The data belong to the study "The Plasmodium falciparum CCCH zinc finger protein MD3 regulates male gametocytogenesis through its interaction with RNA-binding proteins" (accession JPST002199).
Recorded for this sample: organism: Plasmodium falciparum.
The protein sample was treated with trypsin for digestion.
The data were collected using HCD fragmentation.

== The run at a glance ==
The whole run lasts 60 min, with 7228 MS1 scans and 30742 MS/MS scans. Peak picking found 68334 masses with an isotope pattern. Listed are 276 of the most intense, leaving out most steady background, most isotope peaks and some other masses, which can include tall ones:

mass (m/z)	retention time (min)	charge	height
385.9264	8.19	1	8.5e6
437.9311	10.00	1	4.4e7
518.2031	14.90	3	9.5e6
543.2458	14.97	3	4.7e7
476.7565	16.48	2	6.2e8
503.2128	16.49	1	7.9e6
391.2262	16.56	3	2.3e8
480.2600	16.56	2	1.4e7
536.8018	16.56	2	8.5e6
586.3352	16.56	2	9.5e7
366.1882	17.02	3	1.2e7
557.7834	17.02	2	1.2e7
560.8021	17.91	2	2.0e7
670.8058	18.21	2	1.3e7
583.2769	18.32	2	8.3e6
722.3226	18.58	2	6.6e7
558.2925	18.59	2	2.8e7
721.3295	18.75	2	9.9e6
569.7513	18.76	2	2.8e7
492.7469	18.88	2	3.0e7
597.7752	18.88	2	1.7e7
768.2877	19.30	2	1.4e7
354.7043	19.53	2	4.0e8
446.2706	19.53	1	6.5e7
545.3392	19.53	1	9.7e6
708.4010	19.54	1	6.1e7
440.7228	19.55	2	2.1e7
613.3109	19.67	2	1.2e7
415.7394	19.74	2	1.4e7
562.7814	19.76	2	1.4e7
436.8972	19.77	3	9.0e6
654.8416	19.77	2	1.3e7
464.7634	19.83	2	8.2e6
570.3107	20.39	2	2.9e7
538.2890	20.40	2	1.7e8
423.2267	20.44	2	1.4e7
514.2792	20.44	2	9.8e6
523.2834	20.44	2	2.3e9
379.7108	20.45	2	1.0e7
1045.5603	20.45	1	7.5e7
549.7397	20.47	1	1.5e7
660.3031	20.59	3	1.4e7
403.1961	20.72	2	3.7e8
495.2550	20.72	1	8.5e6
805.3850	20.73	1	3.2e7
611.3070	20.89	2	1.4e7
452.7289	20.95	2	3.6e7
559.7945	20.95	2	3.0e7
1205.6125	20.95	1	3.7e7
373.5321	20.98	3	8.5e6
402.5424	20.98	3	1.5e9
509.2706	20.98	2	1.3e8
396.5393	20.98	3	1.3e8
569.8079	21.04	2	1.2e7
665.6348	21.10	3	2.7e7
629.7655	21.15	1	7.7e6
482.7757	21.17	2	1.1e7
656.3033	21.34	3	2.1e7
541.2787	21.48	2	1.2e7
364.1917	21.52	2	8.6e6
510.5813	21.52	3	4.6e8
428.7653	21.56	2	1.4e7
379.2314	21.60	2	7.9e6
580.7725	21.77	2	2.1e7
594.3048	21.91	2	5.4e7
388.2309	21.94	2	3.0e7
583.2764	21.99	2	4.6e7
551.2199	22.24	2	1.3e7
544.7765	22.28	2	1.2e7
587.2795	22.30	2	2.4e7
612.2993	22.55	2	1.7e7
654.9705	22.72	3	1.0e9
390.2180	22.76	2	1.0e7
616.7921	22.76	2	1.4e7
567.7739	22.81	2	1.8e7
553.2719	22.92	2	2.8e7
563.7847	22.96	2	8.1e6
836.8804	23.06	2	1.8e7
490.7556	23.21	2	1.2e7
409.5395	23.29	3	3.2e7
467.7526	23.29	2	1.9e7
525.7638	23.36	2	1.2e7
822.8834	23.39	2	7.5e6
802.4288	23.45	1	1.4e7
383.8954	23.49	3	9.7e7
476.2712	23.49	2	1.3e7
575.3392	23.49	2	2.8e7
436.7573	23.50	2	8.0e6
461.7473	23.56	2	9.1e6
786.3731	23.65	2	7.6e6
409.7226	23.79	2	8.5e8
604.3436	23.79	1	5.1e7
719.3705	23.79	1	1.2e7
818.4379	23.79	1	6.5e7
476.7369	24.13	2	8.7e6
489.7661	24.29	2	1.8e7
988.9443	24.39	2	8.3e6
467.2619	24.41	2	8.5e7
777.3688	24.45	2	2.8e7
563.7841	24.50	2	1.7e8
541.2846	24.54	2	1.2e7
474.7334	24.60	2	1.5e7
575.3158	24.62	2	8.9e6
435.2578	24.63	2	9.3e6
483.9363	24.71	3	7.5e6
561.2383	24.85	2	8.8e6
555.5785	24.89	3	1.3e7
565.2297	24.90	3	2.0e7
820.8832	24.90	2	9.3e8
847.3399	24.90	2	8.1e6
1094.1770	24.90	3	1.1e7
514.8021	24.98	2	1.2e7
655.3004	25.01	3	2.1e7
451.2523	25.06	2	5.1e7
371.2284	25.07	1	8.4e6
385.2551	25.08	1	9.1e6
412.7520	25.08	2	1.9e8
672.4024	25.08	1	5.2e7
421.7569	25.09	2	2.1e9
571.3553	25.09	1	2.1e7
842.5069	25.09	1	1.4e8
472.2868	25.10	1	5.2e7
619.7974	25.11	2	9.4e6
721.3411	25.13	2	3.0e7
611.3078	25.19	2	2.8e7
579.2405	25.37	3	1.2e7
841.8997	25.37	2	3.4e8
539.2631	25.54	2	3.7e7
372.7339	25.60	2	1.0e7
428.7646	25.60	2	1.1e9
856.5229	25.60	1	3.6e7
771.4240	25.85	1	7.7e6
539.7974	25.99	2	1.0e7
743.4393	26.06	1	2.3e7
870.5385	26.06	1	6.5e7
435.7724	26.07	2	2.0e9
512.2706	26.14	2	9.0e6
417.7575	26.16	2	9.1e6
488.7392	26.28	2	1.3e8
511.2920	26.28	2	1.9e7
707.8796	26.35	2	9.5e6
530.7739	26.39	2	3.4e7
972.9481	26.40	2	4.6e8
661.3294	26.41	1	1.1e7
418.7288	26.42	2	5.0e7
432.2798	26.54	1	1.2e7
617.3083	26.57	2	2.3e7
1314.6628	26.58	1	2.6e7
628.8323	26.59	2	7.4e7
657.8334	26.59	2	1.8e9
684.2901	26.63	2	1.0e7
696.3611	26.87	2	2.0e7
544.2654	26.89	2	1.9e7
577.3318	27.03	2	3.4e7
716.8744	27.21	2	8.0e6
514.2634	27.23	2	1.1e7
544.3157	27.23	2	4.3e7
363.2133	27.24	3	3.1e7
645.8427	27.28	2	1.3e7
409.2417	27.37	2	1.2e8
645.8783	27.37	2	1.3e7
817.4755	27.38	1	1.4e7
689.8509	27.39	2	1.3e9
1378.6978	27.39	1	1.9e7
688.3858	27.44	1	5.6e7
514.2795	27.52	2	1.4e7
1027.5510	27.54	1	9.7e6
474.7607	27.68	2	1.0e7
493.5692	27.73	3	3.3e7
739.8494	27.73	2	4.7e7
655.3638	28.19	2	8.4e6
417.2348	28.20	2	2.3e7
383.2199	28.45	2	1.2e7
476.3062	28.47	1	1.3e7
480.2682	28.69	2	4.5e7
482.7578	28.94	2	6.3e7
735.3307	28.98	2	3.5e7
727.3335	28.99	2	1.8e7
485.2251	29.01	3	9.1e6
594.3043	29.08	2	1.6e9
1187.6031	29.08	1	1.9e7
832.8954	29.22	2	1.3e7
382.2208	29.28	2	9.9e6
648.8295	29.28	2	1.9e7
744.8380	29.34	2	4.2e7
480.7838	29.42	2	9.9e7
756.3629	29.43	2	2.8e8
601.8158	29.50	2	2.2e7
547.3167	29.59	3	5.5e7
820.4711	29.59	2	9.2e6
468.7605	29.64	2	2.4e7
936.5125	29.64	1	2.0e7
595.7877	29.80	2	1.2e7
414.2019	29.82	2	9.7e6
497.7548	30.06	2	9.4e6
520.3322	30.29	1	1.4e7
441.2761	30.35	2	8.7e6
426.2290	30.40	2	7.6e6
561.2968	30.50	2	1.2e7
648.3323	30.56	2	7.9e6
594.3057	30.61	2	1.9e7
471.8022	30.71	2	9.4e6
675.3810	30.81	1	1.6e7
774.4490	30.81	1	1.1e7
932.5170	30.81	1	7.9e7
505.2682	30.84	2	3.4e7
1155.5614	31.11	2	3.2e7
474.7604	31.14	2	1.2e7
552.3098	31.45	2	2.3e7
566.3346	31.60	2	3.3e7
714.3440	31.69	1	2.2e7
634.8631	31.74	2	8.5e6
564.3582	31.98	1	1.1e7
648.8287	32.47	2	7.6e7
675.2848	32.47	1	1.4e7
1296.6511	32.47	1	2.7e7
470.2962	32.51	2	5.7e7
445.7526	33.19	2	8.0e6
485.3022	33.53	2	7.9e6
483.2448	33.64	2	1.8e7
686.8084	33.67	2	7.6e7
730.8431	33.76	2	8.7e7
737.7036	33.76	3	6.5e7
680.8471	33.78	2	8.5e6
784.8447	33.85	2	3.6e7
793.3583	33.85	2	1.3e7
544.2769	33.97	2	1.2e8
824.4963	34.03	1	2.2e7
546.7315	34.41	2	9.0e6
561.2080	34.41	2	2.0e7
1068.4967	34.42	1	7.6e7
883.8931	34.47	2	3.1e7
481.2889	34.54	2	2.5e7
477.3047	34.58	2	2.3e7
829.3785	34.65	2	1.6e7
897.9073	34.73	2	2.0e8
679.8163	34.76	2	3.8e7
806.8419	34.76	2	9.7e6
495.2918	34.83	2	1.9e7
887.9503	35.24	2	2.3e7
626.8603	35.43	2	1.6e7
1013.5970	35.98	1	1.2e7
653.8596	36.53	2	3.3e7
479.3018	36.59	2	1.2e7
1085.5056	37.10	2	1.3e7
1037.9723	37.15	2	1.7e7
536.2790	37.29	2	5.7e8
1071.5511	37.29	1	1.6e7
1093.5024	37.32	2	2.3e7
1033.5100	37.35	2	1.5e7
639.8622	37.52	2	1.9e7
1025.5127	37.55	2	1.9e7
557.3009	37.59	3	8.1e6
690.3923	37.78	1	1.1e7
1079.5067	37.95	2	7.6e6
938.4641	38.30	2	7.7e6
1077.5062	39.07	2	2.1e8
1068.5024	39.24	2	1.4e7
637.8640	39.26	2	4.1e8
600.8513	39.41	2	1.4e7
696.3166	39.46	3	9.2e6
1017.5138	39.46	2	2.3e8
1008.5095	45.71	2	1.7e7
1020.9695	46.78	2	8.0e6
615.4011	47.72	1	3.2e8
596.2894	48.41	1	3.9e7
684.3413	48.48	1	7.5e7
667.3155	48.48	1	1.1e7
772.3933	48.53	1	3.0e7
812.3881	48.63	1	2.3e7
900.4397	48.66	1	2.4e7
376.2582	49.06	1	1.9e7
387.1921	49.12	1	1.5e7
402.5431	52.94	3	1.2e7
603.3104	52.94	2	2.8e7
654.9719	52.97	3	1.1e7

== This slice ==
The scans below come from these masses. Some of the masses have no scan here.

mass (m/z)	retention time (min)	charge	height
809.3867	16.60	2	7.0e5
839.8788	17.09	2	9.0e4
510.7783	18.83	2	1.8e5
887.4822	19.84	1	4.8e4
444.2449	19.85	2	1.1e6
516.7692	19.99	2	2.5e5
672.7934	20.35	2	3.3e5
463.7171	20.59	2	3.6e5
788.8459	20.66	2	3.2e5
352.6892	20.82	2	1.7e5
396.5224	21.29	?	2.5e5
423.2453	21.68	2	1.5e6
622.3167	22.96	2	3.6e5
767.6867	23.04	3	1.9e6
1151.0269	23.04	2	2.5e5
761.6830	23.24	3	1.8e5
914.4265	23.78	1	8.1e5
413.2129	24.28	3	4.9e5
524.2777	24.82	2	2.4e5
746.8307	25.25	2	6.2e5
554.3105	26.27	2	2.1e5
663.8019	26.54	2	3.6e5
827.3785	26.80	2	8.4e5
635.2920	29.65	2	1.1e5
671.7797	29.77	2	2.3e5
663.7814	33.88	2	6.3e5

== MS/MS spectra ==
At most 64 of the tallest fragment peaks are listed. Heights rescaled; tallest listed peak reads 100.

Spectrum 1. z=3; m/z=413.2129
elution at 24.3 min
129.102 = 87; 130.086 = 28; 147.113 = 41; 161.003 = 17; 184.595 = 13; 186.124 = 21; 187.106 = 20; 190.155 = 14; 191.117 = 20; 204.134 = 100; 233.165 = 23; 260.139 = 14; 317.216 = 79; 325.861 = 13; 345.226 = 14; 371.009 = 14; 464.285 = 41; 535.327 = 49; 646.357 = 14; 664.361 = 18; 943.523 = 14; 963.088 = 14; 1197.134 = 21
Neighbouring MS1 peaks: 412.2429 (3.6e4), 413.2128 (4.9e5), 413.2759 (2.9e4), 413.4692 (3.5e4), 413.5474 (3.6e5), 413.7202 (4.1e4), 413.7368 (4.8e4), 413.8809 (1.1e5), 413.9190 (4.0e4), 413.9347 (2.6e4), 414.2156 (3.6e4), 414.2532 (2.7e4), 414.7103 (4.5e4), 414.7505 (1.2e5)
Hits:
1. MKENAEAFLGK (prob. 99%)
Fragment ions:
129.102 y1-18
130.086 y1-17
147.113 y1
186.124 y2-18
187.106 y2-17
204.134 y2
260.139 b2
317.216 y3
464.285 y4
535.327 y5
646.357 y6-18
664.361 y6

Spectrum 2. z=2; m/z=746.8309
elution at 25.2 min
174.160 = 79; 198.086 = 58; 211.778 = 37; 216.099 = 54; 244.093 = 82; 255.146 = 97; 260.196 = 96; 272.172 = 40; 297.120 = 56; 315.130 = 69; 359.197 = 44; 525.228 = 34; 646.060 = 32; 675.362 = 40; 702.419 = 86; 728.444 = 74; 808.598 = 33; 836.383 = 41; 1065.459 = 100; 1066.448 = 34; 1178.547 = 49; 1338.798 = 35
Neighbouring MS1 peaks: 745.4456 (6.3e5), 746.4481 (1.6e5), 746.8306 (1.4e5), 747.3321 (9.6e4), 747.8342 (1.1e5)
Hits:
1. QDALDNTNDMDLK (prob. 90%)
Fragment ions:
216.099 a2
244.093 b2
260.196 y2
297.120 b3-18
315.130 b3
525.228 b5-18
836.383 y7
1065.459 y9
1178.547 y10

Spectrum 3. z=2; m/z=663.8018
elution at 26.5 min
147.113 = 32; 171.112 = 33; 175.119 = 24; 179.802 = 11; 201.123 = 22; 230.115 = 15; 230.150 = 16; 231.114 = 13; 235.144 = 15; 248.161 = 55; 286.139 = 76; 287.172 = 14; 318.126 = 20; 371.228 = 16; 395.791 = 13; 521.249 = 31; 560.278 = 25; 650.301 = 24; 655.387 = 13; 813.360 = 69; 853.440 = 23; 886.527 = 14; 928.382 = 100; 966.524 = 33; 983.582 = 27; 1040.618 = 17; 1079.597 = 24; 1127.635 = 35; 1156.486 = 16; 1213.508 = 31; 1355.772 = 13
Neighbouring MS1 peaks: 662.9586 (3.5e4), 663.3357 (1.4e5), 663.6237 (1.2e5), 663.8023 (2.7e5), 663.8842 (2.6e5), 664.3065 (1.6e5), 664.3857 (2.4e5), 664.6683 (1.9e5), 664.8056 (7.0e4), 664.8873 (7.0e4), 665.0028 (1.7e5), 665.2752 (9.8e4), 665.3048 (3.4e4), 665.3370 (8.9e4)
Hits:
1. LGDIDYESVC[+57.0215]R (prob. 99%)
Fragment ions:
171.112 b2
175.119 y1
286.139 b3
318.126 y2-17
521.249 y4
650.301 y5
813.360 y6
928.382 y7
1156.486 y9
1213.508 y10

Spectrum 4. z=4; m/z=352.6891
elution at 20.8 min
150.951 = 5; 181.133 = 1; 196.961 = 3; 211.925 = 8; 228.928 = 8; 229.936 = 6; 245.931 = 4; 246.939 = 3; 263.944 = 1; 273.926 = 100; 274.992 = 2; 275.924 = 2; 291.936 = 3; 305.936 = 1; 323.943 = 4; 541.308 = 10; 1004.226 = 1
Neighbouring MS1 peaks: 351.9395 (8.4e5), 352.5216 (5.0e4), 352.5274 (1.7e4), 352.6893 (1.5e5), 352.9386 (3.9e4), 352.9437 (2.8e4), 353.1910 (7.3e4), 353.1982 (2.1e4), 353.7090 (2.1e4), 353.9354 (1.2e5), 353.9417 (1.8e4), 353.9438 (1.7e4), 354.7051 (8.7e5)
Hits: none found

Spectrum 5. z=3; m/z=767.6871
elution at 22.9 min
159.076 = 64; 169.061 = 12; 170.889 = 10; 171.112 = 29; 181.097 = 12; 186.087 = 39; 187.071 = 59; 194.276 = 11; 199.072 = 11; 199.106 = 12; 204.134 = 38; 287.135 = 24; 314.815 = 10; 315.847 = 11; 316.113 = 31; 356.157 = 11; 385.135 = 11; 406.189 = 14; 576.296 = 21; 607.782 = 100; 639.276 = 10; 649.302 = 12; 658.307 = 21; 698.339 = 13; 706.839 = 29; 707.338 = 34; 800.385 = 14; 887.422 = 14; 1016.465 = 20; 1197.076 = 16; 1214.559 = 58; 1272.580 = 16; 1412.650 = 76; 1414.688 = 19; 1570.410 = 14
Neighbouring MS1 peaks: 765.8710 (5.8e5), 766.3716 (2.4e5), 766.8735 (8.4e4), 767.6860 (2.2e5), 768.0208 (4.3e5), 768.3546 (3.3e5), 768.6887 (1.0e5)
Hits:
1. DAESSTGQIPTPTESSHGISDGK (prob. 99%)
Fragment ions:
159.076 a2
169.061 b2-18
171.112 internal GI
181.097 internal PT-18
186.087 internal GQ
187.071 b2
199.106 internal PT
204.134 y2
287.135 internal TGQ
316.113 b3
385.135 b4-18
406.189 y4
576.296 y6
607.782 y12^2
649.302 y13-18^2
658.307 y13^2
706.839 y14^2
707.338 y14^2 13C
800.385 y8
887.422 y9
1016.465 y10
1214.559 y12
1412.650 y14

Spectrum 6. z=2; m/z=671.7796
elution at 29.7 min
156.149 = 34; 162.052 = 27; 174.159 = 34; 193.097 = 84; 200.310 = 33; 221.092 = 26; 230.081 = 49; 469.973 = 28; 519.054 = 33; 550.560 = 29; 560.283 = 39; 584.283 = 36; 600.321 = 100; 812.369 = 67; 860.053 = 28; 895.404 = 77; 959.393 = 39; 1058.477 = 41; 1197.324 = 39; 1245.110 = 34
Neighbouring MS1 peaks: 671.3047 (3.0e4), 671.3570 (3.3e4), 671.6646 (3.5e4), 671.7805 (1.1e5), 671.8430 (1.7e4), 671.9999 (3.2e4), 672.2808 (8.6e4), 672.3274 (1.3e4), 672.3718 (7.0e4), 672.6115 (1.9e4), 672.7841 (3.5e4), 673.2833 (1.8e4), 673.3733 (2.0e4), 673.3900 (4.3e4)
Hits:
1. GYYM[+15.9949]NNDFFR (prob. 90%)
Fragment ions:
193.097 a2
221.092 b2
584.283 y4
812.369 y6
895.404 y7-64
959.393 y7

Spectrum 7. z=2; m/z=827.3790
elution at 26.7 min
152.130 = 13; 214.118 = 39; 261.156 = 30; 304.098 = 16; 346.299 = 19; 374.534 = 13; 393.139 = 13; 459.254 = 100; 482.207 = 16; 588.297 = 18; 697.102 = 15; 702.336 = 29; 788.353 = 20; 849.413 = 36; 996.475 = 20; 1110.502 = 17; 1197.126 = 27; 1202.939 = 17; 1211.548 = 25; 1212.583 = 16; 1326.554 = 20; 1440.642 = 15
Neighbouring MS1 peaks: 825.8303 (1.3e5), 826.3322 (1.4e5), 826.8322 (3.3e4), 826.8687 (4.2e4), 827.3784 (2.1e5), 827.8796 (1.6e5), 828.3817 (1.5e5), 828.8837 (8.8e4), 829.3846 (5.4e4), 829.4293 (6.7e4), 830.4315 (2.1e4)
Hits:
1. VNNDTNFFNEPTNK (prob. 99%)
Fragment ions:
214.118 b2
261.156 y2
459.254 y4
588.297 y5
702.336 y6
849.413 y7
996.475 y8
1110.502 y9
1211.548 y10
1440.642 y12

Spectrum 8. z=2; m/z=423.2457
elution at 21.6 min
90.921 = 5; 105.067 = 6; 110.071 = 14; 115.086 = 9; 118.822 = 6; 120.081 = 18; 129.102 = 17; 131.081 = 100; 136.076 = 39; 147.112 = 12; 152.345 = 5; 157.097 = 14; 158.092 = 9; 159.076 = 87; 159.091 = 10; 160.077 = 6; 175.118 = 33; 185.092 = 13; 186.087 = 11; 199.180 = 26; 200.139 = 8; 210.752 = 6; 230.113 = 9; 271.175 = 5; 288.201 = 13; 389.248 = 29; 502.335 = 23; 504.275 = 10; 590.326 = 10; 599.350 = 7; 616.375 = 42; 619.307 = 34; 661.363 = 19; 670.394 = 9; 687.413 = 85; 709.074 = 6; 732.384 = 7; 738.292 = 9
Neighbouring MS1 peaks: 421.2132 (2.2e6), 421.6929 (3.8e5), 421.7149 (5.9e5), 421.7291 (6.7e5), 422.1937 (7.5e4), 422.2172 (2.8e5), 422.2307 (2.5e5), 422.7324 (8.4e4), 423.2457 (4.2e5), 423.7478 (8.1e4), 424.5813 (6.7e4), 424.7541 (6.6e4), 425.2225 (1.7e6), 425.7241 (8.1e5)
Hits:
1. SAANITLR (prob. 99%)
Fragment ions:
131.081 a2
158.092 y1-17
159.076 b2
175.118 y1
186.087 internal AN
230.113 b3
271.175 y2-17
288.201 y2
389.248 y3
502.335 y4
599.350 y5-17
616.375 y5
687.413 y6

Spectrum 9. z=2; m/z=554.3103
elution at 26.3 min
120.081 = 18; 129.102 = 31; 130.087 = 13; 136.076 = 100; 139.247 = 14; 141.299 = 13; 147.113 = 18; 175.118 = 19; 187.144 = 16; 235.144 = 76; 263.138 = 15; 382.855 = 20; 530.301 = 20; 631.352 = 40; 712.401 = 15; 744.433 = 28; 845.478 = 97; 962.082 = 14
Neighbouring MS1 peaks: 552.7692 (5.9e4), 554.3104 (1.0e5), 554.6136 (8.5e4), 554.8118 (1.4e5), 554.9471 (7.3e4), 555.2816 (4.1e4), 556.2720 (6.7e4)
Hits:
1. YVTLTQNIR (prob. 99%)
Fragment ions:
136.076 Imm-Y
175.118 y1
235.144 a2
263.138 b2
530.301 y4
631.352 y5
744.433 y6
845.478 y7

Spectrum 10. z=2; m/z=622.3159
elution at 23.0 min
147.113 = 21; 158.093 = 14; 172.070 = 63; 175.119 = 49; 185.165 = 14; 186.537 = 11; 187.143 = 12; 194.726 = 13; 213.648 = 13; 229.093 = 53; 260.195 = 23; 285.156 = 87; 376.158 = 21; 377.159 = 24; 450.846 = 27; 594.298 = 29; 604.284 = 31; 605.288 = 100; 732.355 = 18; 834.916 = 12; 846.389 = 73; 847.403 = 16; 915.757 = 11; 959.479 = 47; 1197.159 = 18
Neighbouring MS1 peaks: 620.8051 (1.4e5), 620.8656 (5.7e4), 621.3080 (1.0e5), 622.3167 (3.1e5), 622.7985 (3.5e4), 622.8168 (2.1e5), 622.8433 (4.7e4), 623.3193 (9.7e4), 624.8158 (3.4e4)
Hits:
1. NGLINNNEDIK (prob. 99%)
Fragment ions:
147.113 y1
172.070 b2
229.093 internal NN
260.195 y2
285.156 b3
732.355 y6
846.389 y7
959.479 y8

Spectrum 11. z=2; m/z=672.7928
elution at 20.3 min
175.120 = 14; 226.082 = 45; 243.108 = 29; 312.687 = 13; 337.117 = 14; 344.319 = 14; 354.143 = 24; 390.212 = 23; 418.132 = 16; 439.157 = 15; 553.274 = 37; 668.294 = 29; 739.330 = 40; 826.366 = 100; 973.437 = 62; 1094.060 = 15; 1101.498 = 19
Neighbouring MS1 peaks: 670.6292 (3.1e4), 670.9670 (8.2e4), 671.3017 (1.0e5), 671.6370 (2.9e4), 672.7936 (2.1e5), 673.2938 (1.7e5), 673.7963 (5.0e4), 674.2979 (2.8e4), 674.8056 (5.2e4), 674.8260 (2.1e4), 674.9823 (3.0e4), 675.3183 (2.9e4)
Hits:
1. ENQFSADYTNR (prob. 99%)
Fragment ions:
175.120 y1
226.082 b2-18
243.108 internal NQ
354.143 b3-18
390.212 y3
553.274 y4
668.294 y5
739.330 y6
826.366 y7
973.437 y8
1101.498 y9

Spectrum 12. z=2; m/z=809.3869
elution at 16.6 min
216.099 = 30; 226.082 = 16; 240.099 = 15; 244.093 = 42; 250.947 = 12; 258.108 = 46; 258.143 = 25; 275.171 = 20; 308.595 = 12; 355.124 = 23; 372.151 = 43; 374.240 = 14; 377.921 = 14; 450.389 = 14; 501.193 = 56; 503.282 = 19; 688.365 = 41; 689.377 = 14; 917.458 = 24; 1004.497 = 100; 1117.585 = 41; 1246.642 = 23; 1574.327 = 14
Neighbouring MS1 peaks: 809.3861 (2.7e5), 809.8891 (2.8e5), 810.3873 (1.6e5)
Hits:
1. NEQEISTQGQEVQK (prob. 99%)
Fragment ions:
216.099 a2
226.082 b2-18
240.099 internal EQ-18
244.093 b2
258.108 internal EQ
258.143 y2-17
275.171 y2
355.124 b3-17
372.151 b3
374.240 y3
501.193 b4
503.282 y4
688.365 y6
1004.497 y9
1117.585 y10

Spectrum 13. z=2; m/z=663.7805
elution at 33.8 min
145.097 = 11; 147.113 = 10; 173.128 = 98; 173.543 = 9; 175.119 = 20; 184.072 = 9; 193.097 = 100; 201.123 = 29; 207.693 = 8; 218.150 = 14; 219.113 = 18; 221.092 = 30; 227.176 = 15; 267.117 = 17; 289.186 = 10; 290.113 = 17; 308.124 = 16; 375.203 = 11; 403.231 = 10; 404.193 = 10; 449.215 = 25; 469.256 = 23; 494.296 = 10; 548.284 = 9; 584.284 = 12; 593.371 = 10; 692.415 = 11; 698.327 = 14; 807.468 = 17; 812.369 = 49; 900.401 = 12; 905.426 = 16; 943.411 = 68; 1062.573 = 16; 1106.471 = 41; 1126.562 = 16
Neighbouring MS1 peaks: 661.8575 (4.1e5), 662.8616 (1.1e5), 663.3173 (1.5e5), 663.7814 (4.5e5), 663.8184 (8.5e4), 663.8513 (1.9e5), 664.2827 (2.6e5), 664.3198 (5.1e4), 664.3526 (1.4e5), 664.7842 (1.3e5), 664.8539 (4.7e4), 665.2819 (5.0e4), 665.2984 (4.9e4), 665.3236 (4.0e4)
Relative to scan 6, this peptide measures about 16.00 Da lighter. Recurring here: that scan's b2, y4 and y6. Moved by the same mass: scan 6's y7 to 943.411.
Hits:
1. GYYMNNDFFR (prob. 99%)
Fragment ions:
175.119 y1
193.097 a2
221.092 b2
469.256 y3
584.284 y4
698.327 y5
812.369 y6
943.411 y7
1106.471 y8

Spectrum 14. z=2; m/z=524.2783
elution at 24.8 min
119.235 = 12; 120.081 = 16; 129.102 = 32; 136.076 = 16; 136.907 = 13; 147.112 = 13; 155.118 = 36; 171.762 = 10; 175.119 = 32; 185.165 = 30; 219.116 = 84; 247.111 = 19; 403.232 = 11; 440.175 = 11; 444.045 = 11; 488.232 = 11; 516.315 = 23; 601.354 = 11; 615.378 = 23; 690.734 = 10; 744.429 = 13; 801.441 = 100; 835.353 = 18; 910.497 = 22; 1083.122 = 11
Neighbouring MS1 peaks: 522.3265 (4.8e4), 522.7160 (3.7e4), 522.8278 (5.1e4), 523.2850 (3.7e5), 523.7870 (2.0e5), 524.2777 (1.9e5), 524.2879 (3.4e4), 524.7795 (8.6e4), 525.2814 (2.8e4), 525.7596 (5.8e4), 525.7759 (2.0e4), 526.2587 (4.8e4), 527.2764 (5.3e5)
Hits:
1. M[+15.9949]VGEVLVER (prob. 99%)
Fragment ions:
175.119 y1
219.116 a2
247.111 b2
403.232 y3
516.315 y4
615.378 y5
744.429 y6
801.441 y7

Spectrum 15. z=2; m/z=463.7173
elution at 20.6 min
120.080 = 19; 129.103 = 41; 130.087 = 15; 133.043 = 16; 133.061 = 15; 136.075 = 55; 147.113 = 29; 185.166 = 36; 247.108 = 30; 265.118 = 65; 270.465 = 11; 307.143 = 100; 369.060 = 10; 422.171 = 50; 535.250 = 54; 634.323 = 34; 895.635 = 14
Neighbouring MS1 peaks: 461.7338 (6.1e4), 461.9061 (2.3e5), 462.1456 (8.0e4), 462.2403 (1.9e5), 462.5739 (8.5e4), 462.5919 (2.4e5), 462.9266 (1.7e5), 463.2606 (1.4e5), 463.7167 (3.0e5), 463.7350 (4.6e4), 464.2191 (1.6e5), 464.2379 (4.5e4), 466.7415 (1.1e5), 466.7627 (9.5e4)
Hits:
1. EYVIDC[+57.0215]K (prob. 99%)
Fragment ions:
129.103 y1-18
130.087 y1-17
133.043 Imm-C(cam)
136.075 Imm-Y
147.113 y1
265.118 a2
307.143 y2
422.171 y3
535.250 y4
634.323 y5

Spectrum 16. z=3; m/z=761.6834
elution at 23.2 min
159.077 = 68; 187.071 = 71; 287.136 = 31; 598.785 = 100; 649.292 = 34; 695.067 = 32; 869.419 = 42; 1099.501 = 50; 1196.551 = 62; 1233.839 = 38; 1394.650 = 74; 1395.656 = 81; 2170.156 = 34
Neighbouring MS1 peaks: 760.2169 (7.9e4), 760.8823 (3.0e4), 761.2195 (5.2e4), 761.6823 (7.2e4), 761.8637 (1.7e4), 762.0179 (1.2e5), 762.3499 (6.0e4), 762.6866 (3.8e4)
Hits:
1. DAESSTGQIPTPTESSHGISD[-18.0106]GK (prob. 15%)
2. DAESSTGQIPTPTES[-18.0106]SHGISDGK (prob. 5%)
3. DAESSTGQIPTPTESS[-18.0106]HGISDGK (prob. 5%)
4. DAESSTGQIPTPTESSHGIS[-18.0106]DGK (prob. 5%)
Fragment ions, taking the likeliest candidate:
159.077 a2
187.071 b2
287.136 internal TGQ
598.785 y12^2
869.419 y9
1099.501 y11
1196.551 y12
1394.650 y14
1395.656 y14 13C

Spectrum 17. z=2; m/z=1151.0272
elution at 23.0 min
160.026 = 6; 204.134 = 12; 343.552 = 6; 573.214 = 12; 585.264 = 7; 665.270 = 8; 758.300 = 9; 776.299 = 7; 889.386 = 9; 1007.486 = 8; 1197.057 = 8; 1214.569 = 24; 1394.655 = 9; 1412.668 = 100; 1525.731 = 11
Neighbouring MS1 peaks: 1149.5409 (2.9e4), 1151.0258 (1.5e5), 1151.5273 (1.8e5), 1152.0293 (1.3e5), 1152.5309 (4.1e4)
Same neutral mass as scan 5, at another charge and at about the same time. Shared peaks include scan 5's y2, y12 and y14.
Hits:
1. DAESSTGQIPTPTESSHGISDGK (prob. 60%)
Fragment ions:
204.134 y2
573.214 b6-18
758.300 b8-18
776.299 b8
889.386 b9
1214.569 y12
1394.655 y14-18
1412.668 y14
1525.731 y15

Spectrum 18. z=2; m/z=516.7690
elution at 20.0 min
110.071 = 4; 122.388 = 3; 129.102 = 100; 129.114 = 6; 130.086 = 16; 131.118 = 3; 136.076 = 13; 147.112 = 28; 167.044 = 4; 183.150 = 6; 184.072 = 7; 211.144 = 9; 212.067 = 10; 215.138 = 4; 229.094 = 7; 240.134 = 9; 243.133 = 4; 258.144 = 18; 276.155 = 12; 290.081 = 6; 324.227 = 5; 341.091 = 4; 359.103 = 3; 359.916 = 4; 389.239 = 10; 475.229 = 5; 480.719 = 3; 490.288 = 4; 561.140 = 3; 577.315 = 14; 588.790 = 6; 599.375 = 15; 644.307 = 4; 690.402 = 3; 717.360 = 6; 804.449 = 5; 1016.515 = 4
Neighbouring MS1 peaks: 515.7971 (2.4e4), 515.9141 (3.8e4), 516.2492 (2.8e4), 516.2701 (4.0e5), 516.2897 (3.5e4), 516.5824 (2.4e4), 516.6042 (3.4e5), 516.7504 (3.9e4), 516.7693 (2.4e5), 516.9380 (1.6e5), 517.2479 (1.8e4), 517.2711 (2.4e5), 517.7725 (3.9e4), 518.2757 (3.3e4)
Hits:
1. NNNLSTLEK (prob. 99%)
Fragment ions:
129.102 y1-18
130.086 y1-17
147.112 y1
212.067 b2-17
229.094 b2
258.144 y2-18
276.155 y2
389.239 y3
490.288 y4
577.315 y5
644.307 b6
690.402 y6
804.449 y7

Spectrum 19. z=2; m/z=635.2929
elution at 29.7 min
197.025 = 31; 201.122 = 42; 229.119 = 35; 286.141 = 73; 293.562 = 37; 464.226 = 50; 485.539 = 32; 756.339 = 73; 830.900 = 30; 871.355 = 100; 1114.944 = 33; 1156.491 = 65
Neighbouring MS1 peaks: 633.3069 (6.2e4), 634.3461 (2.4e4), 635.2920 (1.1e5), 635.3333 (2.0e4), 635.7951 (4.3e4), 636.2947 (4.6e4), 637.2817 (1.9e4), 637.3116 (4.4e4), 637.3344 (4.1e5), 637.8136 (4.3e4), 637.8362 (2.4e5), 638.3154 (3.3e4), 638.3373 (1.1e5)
Relative to scan 3, this peptide measures about 57.02 Da lighter. Recurring here: scan 3's b3. Shifted by that mass: that scan's y4 to 464.226, y6 to 756.339, y7 to 871.355, y10 to 1156.491.
Hits:
1. LGDIDYESVCR (prob. 99%)
Fragment ions:
201.122 internal DI-28
229.119 internal DI
286.141 b3
464.226 y4
756.339 y6
871.355 y7
1156.491 y10

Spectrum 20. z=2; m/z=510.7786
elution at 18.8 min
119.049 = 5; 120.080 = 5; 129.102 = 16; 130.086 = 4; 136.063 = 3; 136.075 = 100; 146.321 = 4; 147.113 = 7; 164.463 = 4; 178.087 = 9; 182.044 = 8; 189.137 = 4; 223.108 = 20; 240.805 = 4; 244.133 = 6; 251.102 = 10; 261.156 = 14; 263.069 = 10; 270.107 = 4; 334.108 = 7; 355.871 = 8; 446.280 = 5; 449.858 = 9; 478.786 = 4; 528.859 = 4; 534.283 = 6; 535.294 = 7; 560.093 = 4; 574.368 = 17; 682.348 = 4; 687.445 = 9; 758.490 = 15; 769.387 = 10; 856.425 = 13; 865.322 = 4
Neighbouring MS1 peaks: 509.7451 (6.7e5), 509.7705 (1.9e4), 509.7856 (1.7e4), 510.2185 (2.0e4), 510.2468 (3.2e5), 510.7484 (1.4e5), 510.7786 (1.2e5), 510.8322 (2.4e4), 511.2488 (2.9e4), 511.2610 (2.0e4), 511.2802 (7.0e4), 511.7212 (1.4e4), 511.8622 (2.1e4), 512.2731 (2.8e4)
Hits:
1. DM[+15.9949]AISALRK (prob. 99%)
Fragment ions:
129.102 y1-18
130.086 y1-17
147.113 y1
263.069 b2
270.107 b3-64
334.108 b3
574.368 y5
687.445 y6
758.490 y7
856.425 b8-18

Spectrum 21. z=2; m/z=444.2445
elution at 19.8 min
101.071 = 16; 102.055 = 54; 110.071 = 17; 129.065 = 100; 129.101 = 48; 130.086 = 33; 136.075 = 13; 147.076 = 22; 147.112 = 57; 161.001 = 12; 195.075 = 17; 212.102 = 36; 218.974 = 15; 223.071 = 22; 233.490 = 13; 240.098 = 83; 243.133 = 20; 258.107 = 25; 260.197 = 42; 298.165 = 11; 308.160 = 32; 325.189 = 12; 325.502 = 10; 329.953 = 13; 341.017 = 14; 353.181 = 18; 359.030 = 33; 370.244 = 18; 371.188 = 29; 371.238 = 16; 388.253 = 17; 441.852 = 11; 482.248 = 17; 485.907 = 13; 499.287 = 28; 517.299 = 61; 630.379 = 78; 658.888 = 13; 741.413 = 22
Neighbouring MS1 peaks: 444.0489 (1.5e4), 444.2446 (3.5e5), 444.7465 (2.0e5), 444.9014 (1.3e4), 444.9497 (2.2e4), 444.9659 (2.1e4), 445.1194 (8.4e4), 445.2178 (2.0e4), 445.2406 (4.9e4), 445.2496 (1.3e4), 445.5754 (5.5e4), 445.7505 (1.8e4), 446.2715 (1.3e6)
Hits:
1. EQLEQLK (prob. 85%)
Fragment ions:
101.071 Imm-Q
102.055 a1
129.101 y1-18
130.086 y1-17
147.112 y1
240.098 b2-18
243.133 internal LE
258.107 b2
260.197 y2
353.181 b3-18
370.244 y3-18
371.188 b3
388.253 y3
499.287 y4-18
517.299 y4
630.379 y5
741.413 y6-17

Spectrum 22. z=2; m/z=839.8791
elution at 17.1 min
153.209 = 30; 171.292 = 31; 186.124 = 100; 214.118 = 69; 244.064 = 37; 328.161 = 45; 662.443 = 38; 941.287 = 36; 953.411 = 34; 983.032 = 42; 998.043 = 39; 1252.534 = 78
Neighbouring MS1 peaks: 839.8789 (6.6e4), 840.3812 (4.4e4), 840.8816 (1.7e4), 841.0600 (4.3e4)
Hits:
1. NVNVGQNSNAYDNNR (prob. 90%)
Fragment ions:
186.124 a2
214.118 b2
328.161 b3
953.411 y8
1252.534 y11

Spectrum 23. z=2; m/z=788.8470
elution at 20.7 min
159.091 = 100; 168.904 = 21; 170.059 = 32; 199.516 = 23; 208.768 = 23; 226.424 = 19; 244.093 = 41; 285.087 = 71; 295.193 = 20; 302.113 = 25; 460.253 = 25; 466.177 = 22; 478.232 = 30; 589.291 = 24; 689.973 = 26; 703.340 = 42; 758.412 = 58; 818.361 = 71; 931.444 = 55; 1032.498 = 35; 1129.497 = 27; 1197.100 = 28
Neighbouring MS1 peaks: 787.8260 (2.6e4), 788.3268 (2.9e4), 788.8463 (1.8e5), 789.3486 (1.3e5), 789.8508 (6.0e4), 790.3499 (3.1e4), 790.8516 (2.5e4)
Hits:
1. WDENTIDNENAQK (prob. 99%)
Fragment ions:
159.091 Imm-W
244.093 internal EN
302.113 b2
460.253 y4
589.291 y5
703.340 y6
818.361 y7
931.444 y8
1032.498 y9
1129.497 y10-17

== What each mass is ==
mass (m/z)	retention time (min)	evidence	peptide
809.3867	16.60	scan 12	NEQEISTQGQEVQK
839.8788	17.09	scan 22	NVNVGQNSNAYDNNR
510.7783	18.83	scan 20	DM[+15.9949]AISALRK
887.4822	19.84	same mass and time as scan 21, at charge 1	EQLEQLK
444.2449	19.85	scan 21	EQLEQLK
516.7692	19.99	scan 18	NNNLSTLEK
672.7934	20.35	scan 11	ENQFSADYTNR
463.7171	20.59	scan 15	EYVIDC[+57.0215]K
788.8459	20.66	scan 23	WDENTIDNENAQK
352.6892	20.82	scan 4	not assigned
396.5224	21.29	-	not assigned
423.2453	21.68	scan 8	SAANITLR
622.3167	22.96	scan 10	NGLINNNEDIK
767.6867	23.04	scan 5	DAESSTGQIPTPTESSHGISDGK
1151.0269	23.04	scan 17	DAESSTGQIPTPTESSHGISDGK (uncertain)
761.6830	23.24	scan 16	DAESSTGQIPTPTESSHGISD[-18.0106]GK (only a guess)
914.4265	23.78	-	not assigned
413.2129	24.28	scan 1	MKENAEAFLGK
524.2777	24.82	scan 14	M[+15.9949]VGEVLVER
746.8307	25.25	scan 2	QDALDNTNDMDLK
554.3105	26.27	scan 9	YVTLTQNIR
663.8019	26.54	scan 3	LGDIDYESVC[+57.0215]R
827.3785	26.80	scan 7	VNNDTNFFNEPTNK
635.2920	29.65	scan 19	LGDIDYESVCR
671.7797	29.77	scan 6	GYYM[+15.9949]NNDFFR
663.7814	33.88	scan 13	GYYMNNDFFR